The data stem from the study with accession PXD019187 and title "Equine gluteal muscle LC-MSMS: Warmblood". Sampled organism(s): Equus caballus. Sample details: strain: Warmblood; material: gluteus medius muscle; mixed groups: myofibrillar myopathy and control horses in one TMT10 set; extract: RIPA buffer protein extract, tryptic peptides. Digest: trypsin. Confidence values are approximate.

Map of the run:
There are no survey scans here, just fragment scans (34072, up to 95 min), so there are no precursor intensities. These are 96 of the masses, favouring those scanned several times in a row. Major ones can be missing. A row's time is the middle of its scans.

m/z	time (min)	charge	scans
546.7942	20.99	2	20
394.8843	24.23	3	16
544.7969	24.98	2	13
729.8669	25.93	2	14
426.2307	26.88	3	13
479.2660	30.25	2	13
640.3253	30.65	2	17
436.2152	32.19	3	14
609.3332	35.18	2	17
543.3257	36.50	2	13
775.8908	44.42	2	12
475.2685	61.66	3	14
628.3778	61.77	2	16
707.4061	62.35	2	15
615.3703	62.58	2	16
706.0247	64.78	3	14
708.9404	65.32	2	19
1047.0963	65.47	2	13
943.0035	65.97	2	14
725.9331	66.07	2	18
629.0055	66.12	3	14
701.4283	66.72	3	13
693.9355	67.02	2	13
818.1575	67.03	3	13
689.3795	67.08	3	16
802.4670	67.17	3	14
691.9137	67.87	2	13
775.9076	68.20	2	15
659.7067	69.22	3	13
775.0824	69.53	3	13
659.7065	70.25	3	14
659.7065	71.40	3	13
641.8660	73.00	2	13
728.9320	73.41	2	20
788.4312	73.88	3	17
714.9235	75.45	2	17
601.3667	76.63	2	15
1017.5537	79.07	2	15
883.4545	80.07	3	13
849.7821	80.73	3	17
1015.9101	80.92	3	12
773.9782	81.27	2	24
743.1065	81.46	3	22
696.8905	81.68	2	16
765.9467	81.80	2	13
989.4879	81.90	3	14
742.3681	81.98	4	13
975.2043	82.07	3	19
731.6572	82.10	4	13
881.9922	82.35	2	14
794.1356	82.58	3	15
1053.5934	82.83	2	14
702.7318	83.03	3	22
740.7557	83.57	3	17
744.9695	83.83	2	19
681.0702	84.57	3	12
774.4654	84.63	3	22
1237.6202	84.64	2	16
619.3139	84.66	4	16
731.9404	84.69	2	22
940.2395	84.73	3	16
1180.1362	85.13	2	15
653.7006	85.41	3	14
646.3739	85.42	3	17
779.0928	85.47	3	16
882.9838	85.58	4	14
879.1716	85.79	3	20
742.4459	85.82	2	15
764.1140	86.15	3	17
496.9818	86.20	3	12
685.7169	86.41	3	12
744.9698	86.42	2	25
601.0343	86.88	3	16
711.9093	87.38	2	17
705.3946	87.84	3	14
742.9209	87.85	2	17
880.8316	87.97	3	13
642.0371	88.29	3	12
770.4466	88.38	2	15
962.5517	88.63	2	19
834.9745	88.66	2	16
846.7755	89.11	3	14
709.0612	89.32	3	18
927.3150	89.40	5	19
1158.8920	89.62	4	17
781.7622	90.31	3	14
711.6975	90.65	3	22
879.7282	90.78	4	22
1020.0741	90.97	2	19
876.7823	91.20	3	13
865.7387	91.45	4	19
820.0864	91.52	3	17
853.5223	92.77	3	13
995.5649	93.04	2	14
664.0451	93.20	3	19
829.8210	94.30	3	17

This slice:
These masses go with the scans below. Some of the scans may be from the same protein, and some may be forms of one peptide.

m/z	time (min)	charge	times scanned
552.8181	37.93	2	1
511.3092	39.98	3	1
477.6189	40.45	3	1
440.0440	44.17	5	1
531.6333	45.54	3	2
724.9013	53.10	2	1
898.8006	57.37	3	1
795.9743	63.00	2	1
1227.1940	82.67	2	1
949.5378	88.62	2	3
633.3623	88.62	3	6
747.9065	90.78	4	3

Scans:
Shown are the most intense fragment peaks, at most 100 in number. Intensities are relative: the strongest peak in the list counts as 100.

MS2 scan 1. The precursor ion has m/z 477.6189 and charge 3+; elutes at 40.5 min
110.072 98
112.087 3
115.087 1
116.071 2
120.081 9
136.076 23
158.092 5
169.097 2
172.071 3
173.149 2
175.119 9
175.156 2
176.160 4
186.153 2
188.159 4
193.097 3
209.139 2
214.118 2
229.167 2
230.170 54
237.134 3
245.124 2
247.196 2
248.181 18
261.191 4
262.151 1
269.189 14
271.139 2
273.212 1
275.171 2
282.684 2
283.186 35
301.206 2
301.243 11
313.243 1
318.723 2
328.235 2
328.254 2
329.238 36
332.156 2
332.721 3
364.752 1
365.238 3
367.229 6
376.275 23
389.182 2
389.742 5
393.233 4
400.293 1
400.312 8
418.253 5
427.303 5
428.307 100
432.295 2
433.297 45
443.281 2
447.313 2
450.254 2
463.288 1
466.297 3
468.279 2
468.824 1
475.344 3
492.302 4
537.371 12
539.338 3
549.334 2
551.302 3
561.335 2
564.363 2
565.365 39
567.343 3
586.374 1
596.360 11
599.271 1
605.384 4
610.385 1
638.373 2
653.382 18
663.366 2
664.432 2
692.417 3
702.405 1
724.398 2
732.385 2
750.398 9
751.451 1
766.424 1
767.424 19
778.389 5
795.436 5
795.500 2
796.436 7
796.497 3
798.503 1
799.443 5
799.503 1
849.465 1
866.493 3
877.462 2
Peak assignments: imm. H (110.072); imm. Y (136.076); NG internal (172.071); VH-CO internal (209.139); VN internal (214.118); cleaved tag (230.170); VH internal (237.134); VNG internal (271.139); b3++ (283.186); a1 (301.243); b1 (329.238); b4++ (332.721); y1 (376.275); b5++ (389.742); a2 (400.312); b6++ (418.253); b2 (428.307); y2 (433.297); a3 (537.371); b3 (565.365); y3 (596.360); y4 (653.382); b4 (664.432); y5-NH3 (750.398); y5 (767.424); y6-NH3 (849.465); y6 (866.493)
Interpretation: [TMT6plex]-VVHVNGYGK[TMT6plex] - 99%
From: Dihydrolipoyl dehydrogenase (DLD, F6U3F1)

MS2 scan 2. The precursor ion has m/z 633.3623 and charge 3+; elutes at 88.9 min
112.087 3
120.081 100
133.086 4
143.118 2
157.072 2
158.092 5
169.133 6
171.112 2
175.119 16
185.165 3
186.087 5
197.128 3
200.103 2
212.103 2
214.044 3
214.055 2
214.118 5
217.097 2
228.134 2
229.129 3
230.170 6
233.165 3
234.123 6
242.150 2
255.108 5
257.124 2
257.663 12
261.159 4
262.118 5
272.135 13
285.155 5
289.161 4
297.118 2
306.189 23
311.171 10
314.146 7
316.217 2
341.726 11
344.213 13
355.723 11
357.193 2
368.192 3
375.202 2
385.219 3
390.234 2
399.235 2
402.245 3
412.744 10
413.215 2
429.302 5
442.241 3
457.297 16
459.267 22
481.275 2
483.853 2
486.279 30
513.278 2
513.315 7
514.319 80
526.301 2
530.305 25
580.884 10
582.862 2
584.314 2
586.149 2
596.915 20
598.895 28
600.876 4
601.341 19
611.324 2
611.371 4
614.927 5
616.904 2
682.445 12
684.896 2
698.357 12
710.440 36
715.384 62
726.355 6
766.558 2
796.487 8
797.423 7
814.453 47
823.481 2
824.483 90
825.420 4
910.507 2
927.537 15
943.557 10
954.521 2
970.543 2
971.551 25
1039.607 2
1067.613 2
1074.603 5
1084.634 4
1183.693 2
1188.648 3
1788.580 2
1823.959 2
Peak assignments: imm. R-NH3 (112.087); imm. F (120.081); LG-CO internal (143.118); y1-NH3 (158.092); PV-CO internal (169.133); LG internal (171.112); y1 (175.119); NA internal (186.087); PV internal (197.128); AAG internal (200.103); VN internal (214.118); IN internal (228.134); cleaved tag (230.170); FL-CO internal (233.165); NF-CO internal (234.123); AGI internal (242.150); NAA internal (257.124); FL internal (261.159); NF internal (262.118); y2-NH3 (272.135); VNA internal (285.155); y2 (289.161); PVN internal (311.171); NAAG internal (314.146); a1 (316.217); b1 (344.213); GPVN internal (368.192); NFL internal (375.202); y3-NH3 (385.219); y3 (402.245); a2 (429.302); y4-NH3 (442.241); b2 (457.297); y4 (459.267); y5-NH3 (513.278); b3 (514.319); y5 (530.305); y6-NH3 (584.314); y6 (601.341); b4 (611.371); a5 (682.445); y7-NH3 (698.357); b5 (710.440); y7 (715.384); a6 (796.487); y8-NH3 (797.423); y8 (814.453); b6 (824.483); y9-NH3 (910.507); y9 (927.537); a7 (943.557); b7-NH3 (954.521); b7 (971.551); b8-NH3 (1067.613); y10 (1074.603); b8 (1084.634); b9 (1183.693); y11 (1188.648)
Interpretation: [TMT6plex]-NLGPVNFLVNAAGINR - 99%
From: 3-oxoacyl-[acyl-carrier-protein] reductase (CBR4, F6XFP1)

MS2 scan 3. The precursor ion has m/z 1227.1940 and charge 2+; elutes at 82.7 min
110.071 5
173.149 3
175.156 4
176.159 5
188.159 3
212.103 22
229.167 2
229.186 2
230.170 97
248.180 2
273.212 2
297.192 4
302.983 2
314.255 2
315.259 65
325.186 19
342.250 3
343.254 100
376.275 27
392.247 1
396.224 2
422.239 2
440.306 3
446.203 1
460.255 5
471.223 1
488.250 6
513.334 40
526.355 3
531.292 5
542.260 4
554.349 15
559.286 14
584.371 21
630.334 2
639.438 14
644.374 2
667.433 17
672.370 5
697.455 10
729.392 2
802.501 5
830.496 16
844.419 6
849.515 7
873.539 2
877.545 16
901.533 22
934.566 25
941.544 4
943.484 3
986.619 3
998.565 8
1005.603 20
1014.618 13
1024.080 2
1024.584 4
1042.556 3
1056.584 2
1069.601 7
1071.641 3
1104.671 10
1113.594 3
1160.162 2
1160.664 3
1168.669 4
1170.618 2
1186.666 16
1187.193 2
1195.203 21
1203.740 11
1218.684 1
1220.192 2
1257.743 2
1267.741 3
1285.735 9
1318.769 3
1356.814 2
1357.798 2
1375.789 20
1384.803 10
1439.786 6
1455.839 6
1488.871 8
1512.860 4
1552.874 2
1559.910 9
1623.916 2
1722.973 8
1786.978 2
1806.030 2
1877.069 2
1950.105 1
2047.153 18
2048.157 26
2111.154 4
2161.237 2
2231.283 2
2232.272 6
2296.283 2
Peak assignments: imm. H (110.071); PN internal (212.103); cleaved tag (230.170); a1 (315.259); PNI internal (325.186); b1 (343.254); y1 (376.275); b2 (440.306); PNIY internal (488.250); y2 (513.334); a3 (526.355); b3 (554.349); PNIYA internal (559.286); y3 (584.371); a4 (639.438); b4 (667.433); PNIYAI internal (672.370); y4 (697.455); a5 (802.501); b5 (830.496); a6 (873.539); y6-CH4SO (877.545); b6 (901.533); y7-CH4SO (934.566); y6 (941.544); a7 (986.619); y7 (998.565); y8-CH4SO (1005.603); b7 (1014.618); y8 (1069.601); b8 (1071.641); y9-CH4SO (1104.671); y9 (1168.669); b9 (1186.666); precursor-CH4SO++ (1195.203); y10-CH4SO (1203.740); precursor-NH3++ (1218.684); a10 (1257.743); y10 (1267.741); b10 (1285.735); y11-CH4SO (1318.769); a11 (1356.814); y12-CH4SO (1375.789); b11 (1384.803); y12 (1439.786); b12 (1455.839); y13-CH4SO (1488.871); b13 (1512.860); y13 (1552.874); y14-CH4SO (1559.910); y14 (1623.916); y15-CH4SO (1722.973); y15 (1786.978); b16-CH4SO (1806.030); b17-CH4SO (1877.069); y17-CH4SO (1950.105); y18-CH4SO (2047.153); y18-CH4SO isotope (2048.157); y18 (2111.154)
Interpretation: [TMT6plex]-IPNIYAIGDVVAGPM[Oxidation]LAHK[TMT6plex] - 99%
From: Dihydrolipoyl dehydrogenase (DLD, F6U3F1)

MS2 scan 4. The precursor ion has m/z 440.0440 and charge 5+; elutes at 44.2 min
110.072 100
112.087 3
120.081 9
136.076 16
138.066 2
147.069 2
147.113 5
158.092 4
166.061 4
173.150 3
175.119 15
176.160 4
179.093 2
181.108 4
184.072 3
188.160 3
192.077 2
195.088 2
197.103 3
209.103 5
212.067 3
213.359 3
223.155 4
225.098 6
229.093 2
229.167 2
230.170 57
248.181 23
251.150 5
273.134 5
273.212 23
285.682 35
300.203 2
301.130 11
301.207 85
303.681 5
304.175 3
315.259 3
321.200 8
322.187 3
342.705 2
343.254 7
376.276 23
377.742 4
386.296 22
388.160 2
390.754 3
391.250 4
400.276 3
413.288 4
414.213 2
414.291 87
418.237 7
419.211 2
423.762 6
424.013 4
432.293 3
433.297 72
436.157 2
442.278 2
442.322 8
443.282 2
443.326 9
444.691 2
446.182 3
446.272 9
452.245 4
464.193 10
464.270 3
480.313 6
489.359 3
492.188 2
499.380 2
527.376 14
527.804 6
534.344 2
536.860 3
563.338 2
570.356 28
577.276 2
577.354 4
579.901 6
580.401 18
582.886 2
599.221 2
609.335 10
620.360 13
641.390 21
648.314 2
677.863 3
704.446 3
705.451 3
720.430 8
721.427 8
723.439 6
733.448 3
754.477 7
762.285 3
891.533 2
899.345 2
Peak assignments: imm. H (110.072); imm. Y (136.076); AH-CO internal (181.108); HG internal (195.088); SH-CO internal (197.103); AH internal (209.103); HL-CO internal (223.155); SH internal (225.098); NN internal (229.093); cleaved tag (230.170); HL internal (251.150); HY-CO internal (273.134); a1 (273.212); y3++ (285.682); HY internal (301.130); b1 (301.207); y4++ (321.200); HLA internal (322.187); y1 (376.276); y5++ (377.742); a2 (386.296); SHY internal (388.160); YHL internal (414.213); b2 (414.291); y2 (433.297); y6++ (446.272); y9+++ (452.245); HYY internal (464.193); a3 (499.380); b3 (527.376); y7++ (527.804); y3 (570.356); YYHL internal (577.276); y8++ (609.335); y4 (641.390); y9++ (677.863); y5 (754.477); y6 (891.533)
Interpretation: [TMT6plex]-ALLNNSHYYHLAHGK[TMT6plex] - 99%
From: Dihydrolipoyl dehydrogenase (DLD, F6U3F1)

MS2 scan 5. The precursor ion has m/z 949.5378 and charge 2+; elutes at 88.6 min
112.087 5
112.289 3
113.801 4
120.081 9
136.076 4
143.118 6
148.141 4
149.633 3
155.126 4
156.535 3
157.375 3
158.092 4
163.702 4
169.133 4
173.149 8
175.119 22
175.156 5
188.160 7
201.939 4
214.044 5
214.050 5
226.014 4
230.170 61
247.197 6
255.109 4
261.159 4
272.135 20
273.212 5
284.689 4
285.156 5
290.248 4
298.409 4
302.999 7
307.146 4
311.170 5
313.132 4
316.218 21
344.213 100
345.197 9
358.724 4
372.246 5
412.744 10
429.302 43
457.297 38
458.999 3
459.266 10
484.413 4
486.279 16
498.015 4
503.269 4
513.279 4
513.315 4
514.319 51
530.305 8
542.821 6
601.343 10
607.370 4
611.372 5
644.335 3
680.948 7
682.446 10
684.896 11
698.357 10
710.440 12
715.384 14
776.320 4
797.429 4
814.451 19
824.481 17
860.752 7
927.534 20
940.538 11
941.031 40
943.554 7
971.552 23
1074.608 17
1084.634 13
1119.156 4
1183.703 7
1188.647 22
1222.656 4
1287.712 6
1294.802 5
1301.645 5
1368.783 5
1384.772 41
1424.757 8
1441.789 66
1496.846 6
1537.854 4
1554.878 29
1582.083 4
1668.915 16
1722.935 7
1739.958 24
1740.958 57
The same neutral mass as scan 2, at another charge and at about the same time. Shared peaks include scan 2's y4, y5, y6, y7, y8, y9, y10 and y11.
Peak assignments: imm. R-NH3 (112.087); imm. F (120.081); y1-NH3 (158.092); y1 (175.119); cleaved tag (230.170); FL internal (261.159); y2-NH3 (272.135); VNA internal (285.156); PVN internal (311.170); a1 (316.218); b1 (344.213); a2 (429.302); b2 (457.297); y4 (459.266); y5-NH3 (513.279); b3 (514.319); y5 (530.305); y6 (601.343); b4 (611.372); a5 (682.446); y7-NH3 (698.357); b5 (710.440); y7 (715.384); y8-NH3 (797.429); y8 (814.451); b6 (824.481); y9 (927.534); precursor-H2O++ (940.538); precursor-NH3++ (941.031); a7 (943.554); b7 (971.552); y10 (1074.608); b8 (1084.634); b9 (1183.703); y11 (1188.647); y12 (1287.712); b11 (1368.783); y13 (1384.772); y14-NH3 (1424.757); y14 (1441.789); b13 (1496.846); y15-NH3 (1537.854); y15 (1554.878)
Interpretation: [TMT6plex]-NLGPVNFLVNAAGINR - 99%
From: 3-oxoacyl-[acyl-carrier-protein] reductase (CBR4, F6XFP1)

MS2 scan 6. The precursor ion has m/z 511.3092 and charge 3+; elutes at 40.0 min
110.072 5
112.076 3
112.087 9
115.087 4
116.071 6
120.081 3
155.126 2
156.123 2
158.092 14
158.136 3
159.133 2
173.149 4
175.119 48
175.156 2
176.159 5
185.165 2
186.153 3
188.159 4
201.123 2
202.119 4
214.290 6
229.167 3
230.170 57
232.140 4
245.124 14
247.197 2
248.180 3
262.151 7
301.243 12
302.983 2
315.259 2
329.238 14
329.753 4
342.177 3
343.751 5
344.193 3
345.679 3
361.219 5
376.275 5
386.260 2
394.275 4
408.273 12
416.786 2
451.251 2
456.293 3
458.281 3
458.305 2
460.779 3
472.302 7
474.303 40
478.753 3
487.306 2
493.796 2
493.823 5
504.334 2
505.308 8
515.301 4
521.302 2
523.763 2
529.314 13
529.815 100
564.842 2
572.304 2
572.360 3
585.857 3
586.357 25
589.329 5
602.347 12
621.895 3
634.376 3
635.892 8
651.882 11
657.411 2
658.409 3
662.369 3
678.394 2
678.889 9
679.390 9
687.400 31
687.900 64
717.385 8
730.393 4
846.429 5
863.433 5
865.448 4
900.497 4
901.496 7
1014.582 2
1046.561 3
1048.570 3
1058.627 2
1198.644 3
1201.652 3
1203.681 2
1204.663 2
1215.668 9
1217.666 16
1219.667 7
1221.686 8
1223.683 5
Peak assignments: imm. R-NH3 (112.087); y1-NH3 (158.092); y1 (175.119); cleaved tag (230.170); y2-NH3 (245.124); y2 (262.151); a1 (301.243); b1 (329.238); b2++ (343.751); y3-NH3 (344.193); y3 (361.219); b3++ (408.273); y4-H2O (456.293); b4++ (472.302); y4 (474.303); K[TMT6plex]E internal (487.306); precursor-H2O+++ (505.308); b5-NH3++ (521.302); b5++ (529.815); y5-NH3 (572.304); b6++ (586.357); y5 (589.329); y8++ (602.347); b7++ (635.892); y6 (717.385); K[TMT6plex]EQD internal (730.393); y7 (846.429); b5 (1058.627); y8 (1203.681)
Interpretation: [TMT6plex]-VK[TMT6plex]EQDLVSR - 99%
From: Titin (TTN, A0A9L0SF96)

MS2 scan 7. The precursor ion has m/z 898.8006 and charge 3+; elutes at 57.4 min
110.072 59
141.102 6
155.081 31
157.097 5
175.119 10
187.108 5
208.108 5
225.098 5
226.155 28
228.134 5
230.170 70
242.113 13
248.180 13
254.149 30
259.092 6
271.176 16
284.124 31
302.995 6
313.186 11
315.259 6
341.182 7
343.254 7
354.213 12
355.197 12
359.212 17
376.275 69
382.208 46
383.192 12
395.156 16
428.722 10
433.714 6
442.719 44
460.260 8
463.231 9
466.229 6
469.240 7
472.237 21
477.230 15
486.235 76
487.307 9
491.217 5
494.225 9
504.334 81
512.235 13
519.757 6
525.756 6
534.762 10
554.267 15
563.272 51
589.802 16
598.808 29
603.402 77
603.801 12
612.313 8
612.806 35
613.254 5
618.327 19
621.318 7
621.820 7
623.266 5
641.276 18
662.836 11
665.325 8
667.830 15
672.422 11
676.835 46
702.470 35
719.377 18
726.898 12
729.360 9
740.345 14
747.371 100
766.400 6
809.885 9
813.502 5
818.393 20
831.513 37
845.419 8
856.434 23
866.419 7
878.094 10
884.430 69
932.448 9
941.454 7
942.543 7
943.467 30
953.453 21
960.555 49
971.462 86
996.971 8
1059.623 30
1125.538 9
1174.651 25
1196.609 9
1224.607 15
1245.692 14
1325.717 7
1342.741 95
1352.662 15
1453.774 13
Peak assignments: imm. H (110.072); PG internal (155.081); GV internal (157.097); HS internal (225.098); VQ internal (228.134); cleaved tag (230.170); SPG internal (242.113); PGV internal (254.149); EE internal (259.092); PAD internal (284.124); SPGV internal (341.182); b1 (359.212); y1 (376.275); PGVQ internal (382.208); PADV internal (383.192); b6-H2O++ (433.714); b6++ (442.719); b2 (460.260); b7-H2O++ (477.230); b7++ (486.235); y2-NH3 (487.307); y2 (504.334); PADVE internal (512.235); b8-H2O++ (525.756); b8++ (534.762); b9-H2O++ (554.267); b9++ (563.272); y3 (603.402); b10-H2O++ (603.801); b10++ (612.806); b4 (618.327); PADVEE internal (641.276); b11-H2O++ (667.830); b11++ (676.835); y4 (702.470); a5 (719.377); y11-H2O++ (726.898); b5-H2O (729.360); b5 (747.371); b14-NH3++ (809.885); y5-H2O (813.502); b14++ (818.393); y5 (831.513); a6 (856.434); b6-H2O (866.419); b6 (884.430); b16++ (932.448); y6-H2O (942.543); a7 (943.467); b7-H2O (953.453); y6 (960.555); b7 (971.462); b17++ (996.971); y7 (1059.623); b9 (1125.538); y8 (1174.651); a10 (1196.609); b10 (1224.607); y9 (1245.692); y10-NH3 (1325.717); y10 (1342.741); b11 (1352.662); y11-NH3 (1453.774)
Interpretation: [TMT6plex]-ETGTEHSPGVQPADVEEVVQK[TMT6plex] - 99%
From: Mth938 domain-containing protein (AAMDC, A0A9L0SVG1)

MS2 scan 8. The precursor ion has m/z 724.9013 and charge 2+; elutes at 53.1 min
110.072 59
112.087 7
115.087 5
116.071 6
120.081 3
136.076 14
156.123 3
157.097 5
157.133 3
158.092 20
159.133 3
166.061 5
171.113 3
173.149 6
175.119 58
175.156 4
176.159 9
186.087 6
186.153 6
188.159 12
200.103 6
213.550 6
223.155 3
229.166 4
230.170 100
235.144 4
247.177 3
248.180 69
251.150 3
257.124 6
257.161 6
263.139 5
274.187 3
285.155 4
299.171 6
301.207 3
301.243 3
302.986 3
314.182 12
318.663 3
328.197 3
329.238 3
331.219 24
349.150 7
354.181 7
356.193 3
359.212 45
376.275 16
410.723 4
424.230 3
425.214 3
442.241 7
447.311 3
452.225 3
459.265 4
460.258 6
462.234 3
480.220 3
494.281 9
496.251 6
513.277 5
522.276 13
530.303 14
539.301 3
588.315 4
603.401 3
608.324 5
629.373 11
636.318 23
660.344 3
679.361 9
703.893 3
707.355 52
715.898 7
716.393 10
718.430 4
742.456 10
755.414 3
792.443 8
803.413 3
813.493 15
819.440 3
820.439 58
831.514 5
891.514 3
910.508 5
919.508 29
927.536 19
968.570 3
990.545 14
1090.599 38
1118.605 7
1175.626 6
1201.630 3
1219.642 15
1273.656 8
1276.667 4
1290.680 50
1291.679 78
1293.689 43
Peak assignments: imm. R-NH3 (112.087); imm. Y (136.076); GV internal (157.097); y1-NH3 (158.092); VA internal (171.113); y1 (175.119); NA internal (186.087); AQ internal (200.103); cleaved tag (230.170); AQG internal (257.124); y2-NH3 (257.161); y2 (274.187); QGV internal (285.155); NAL internal (299.171); y3-NH3 (314.182); a1 (331.219); YNA internal (349.150); VAQG internal (356.193); b1 (359.212); y4-NH3 (442.241); y4 (459.265); YNAL internal (462.234); a2 (494.281); y5-NH3 (513.277); b2 (522.276); y5 (530.303); a3 (608.324); y6 (629.373); b3 (636.318); a4 (679.361); b4 (707.355); precursor-H2O++ (715.898); precursor-NH3++ (716.393); y7 (742.456); a5 (792.443); b5-NH3 (803.413); y8 (813.493); b5 (820.439); a6 (891.514); y9-NH3 (910.508); b6 (919.508); y9 (927.536); b7 (990.545); y10 (1090.599); b8 (1118.605); b9 (1175.626)
Interpretation: [TMT6plex]-EYNALVAQGVR - 99%
From: Mth938 domain-containing protein (AAMDC, A0A9L0SVG1)

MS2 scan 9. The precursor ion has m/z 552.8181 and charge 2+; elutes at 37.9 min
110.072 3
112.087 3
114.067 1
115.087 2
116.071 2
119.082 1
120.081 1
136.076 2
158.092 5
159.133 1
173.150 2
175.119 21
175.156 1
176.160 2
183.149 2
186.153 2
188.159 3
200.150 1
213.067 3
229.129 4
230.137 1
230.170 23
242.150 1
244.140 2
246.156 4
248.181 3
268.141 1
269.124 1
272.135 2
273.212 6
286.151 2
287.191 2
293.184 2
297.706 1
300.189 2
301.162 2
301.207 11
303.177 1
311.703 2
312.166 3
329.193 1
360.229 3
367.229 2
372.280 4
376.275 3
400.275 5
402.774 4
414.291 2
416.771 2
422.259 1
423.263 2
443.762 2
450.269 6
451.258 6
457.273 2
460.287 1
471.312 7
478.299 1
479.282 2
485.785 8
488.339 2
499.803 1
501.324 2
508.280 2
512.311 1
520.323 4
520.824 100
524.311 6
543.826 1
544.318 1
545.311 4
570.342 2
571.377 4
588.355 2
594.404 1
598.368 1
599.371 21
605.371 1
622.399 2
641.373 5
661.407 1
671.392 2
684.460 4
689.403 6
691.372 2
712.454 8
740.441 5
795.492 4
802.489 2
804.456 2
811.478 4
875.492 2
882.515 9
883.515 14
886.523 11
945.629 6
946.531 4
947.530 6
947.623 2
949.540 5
Peak assignments: imm. R-NH3 (112.087); y1-NH3 (158.092); y1 (175.119); y2-NH3 (229.129); cleaved tag (230.170); y2 (246.156); a1 (273.212); b1 (301.207); y3-CH4SO (329.193); a2 (372.280); b2 (400.275); b3 (471.312); precursor-CH4SO++ (520.824); a4 (571.377); b4 (599.371); y6-CH4SO (641.373); a5 (684.460); b5 (712.454); y7-CH4SO (740.441); b6-CH4SO (795.492)
Interpretation: [TMT6plex]-AVAQLM[Oxidation]AR - 99%
From: 3-oxoacyl-[acyl-carrier-protein] reductase (CBR4, F6XFP1)

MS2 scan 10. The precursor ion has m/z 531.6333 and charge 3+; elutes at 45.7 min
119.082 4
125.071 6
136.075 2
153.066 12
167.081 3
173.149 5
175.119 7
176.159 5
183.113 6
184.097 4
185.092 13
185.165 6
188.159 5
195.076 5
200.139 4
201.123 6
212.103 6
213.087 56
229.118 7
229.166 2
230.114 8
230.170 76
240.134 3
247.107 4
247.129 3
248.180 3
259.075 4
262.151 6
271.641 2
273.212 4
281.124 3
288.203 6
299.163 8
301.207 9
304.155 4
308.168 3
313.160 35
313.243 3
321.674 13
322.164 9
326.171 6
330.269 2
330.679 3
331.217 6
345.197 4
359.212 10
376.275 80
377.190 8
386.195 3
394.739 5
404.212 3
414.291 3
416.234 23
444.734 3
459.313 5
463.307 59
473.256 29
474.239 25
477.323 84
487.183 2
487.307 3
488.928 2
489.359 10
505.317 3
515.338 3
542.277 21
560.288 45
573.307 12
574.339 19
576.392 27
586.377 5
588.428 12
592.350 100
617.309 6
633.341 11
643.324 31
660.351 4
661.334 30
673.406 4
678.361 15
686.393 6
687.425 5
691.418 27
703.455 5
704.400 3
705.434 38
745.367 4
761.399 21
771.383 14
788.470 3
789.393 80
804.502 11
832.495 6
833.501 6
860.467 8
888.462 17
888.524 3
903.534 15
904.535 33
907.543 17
Peak assignments: ID-CO internal (201.123); TQ-H2O internal (212.103); ID internal (229.118); TQ internal (230.114); cleaved tag (230.170); a1 (273.212); b1 (301.207); y1 (376.275); b2 (416.234); y2-H2O (459.313); b3 (473.256); y2 (477.323); b4-H2O (542.277); b4 (560.288); y3-H2O (574.339); y3 (592.350); a5 (633.341); b5-H2O (643.324); b5 (661.334); y4-H2O (687.425); y4 (705.434); a6 (761.399); b6-H2O (771.383); b6 (789.393); y5 (804.502); a7 (860.467); b7 (888.462)
Interpretation: [TMT6plex]-ADGSTQVIDTK[TMT6plex] - 99%
From: Dihydrolipoyl dehydrogenase (DLD, F6U3F1)

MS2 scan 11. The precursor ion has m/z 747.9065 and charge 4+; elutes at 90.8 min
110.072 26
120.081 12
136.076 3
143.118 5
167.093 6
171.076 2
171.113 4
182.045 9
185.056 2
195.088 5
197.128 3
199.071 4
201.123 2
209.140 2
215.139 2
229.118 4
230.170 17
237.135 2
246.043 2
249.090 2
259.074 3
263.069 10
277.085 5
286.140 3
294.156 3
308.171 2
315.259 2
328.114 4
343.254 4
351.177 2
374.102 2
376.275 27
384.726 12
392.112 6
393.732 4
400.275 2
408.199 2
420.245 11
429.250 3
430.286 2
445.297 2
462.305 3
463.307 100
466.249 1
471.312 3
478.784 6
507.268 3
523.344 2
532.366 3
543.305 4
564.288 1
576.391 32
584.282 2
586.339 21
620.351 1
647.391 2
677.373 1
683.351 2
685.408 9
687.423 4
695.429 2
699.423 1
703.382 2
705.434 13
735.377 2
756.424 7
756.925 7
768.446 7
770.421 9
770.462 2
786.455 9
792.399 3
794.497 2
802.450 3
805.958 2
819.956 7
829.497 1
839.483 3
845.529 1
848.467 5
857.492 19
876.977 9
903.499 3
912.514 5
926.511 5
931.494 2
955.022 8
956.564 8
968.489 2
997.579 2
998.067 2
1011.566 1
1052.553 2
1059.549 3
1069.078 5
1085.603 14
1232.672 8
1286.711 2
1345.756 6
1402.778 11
Peak assignments: imm. H (110.072); imm. F (120.081); AV-CO internal (143.118); GH-CO internal (167.093); AV internal (171.113); GH internal (195.088); VT internal (201.123); HV-CO internal (209.140); VE internal (229.118); cleaved tag (230.170); HV internal (237.135); M[Oxidation]E-CO internal (249.090); M[Oxidation]E-H2O internal (259.074); DM[Oxidation] internal (263.069); M[Oxidation]E internal (277.085); ADV internal (286.140); GHV internal (294.156); LGH internal (308.171); a1 (315.259); b1 (343.254); GHVG internal (351.177); DM[Oxidation]E-H2O internal (374.102); y1 (376.275); DM[Oxidation]E internal (392.112); b2 (400.275); y2-H2O (445.297); y2 (463.307); b3 (471.312); y3 (576.391); b4 (586.339); b5 (685.408); y4-H2O (687.423); y4 (705.434); b6-H2O (768.446); b13++ (770.421); b6 (786.455); b14++ (819.956); a7 (829.497); b7-H2O (839.483); b15++ (848.467); b7 (857.492); b16++ (876.977); y6-CH4SO (903.499); b17++ (926.511); b18++ (955.022); b8 (956.564); b19++ (1011.566); b20++ (1069.078); b9 (1085.603); b10 (1232.672); y11-CH4SO (1286.711); b11 (1345.756); b12 (1402.778)
Interpretation: [TMT6plex]-LGADVTAVEFLGHVGGVGIDM[Oxidation]EISK[TMT6plex] - 99%
From: Dihydrolipoyl dehydrogenase (DLD, F6U3F1)

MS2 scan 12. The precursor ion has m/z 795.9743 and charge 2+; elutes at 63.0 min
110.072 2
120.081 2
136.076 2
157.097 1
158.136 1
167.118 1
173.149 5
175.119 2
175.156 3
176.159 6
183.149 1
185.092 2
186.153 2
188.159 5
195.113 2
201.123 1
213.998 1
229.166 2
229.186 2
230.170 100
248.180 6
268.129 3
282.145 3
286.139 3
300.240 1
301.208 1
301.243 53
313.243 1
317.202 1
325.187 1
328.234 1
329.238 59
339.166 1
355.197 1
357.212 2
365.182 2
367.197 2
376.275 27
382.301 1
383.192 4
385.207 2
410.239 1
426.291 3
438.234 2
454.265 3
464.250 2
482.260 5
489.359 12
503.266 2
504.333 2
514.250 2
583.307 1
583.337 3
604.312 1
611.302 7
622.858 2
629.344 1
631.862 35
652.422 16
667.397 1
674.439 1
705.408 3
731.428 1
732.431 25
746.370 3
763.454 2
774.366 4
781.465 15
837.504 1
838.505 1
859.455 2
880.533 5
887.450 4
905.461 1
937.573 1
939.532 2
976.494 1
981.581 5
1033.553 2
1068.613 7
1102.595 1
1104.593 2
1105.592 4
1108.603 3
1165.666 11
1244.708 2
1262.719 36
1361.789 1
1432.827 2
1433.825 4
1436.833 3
Peak assignments: imm. Y (136.076); PS-CO internal (157.097); PP-CO internal (167.118); PS internal (185.092); PP internal (195.113); TV internal (201.123); cleaved tag (230.170); PST-H2O internal (268.129); PPS internal (282.145); PST internal (286.139); a1 (301.243); b1 (329.238); y1 (376.275); PPST internal (383.192); PSTV internal (385.207); b2 (426.291); PPSTV internal (482.260); y2 (489.359); PSTVE internal (514.250); y8++ (583.337); PPSTVE internal (611.302); y9-H2O++ (622.858); y9++ (631.862); y3 (652.422); y4-H2O (763.454); y4 (781.465); y5 (880.533); b7 (939.532); y6 (981.581); y7 (1068.613); b8 (1102.595); y8 (1165.666); y9-H2O (1244.708); y9 (1262.719)
Interpretation: [TMT6plex]-VPPSTVEYLK[TMT6plex] - 99%
From: Mth938 domain-containing protein (AAMDC, A0A9L0SVG1)

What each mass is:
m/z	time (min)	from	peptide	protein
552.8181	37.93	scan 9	[TMT6plex]-AVAQLM[Oxidation]AR	CBR4
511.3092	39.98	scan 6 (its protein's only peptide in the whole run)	[TMT6plex]-VK[TMT6plex]EQDLVSR	TTN (rests on one peptide)
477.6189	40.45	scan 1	[TMT6plex]-VVHVNGYGK[TMT6plex]	DLD
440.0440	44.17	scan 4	[TMT6plex]-ALLNNSHYYHLAHGK[TMT6plex]	DLD
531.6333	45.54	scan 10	[TMT6plex]-ADGSTQVIDTK[TMT6plex]	DLD
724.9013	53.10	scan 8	[TMT6plex]-EYNALVAQGVR	AAMDC
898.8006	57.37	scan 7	[TMT6plex]-ETGTEHSPGVQPADVEEVVQK[TMT6plex]	AAMDC
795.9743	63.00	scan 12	[TMT6plex]-VPPSTVEYLK[TMT6plex]	AAMDC
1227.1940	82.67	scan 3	[TMT6plex]-IPNIYAIGDVVAGPM[Oxidation]LAHK[TMT6plex]	DLD
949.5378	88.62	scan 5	[TMT6plex]-NLGPVNFLVNAAGINR	CBR4
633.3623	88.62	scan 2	[TMT6plex]-NLGPVNFLVNAAGINR	CBR4
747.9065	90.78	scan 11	[TMT6plex]-LGADVTAVEFLGHVGGVGIDM[Oxidation]EISK[TMT6plex]	DLD

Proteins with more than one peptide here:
- Scans 1, 3, 4, 10 and 11: 5 peptides of Dihydrolipoyl dehydrogenase (DLD, F6U3F1). These scans cover residues 90-104, 147-155, 167-177, 235-259 and 347-365 of its 509 residues.
- Scans 2, 5 and 9: 2 peptides of 3-oxoacyl-[acyl-carrier-protein] reductase (CBR4, F6XFP1). These scans cover residues 17-24 and 73-88 of its 237 residues.
- Scans 7, 8 and 12: 3 peptides of Mth938 domain-containing protein (AAMDC, A0A9L0SVG1). These scans cover residues 40-60, 77-86 and 103-113 of its 122 residues.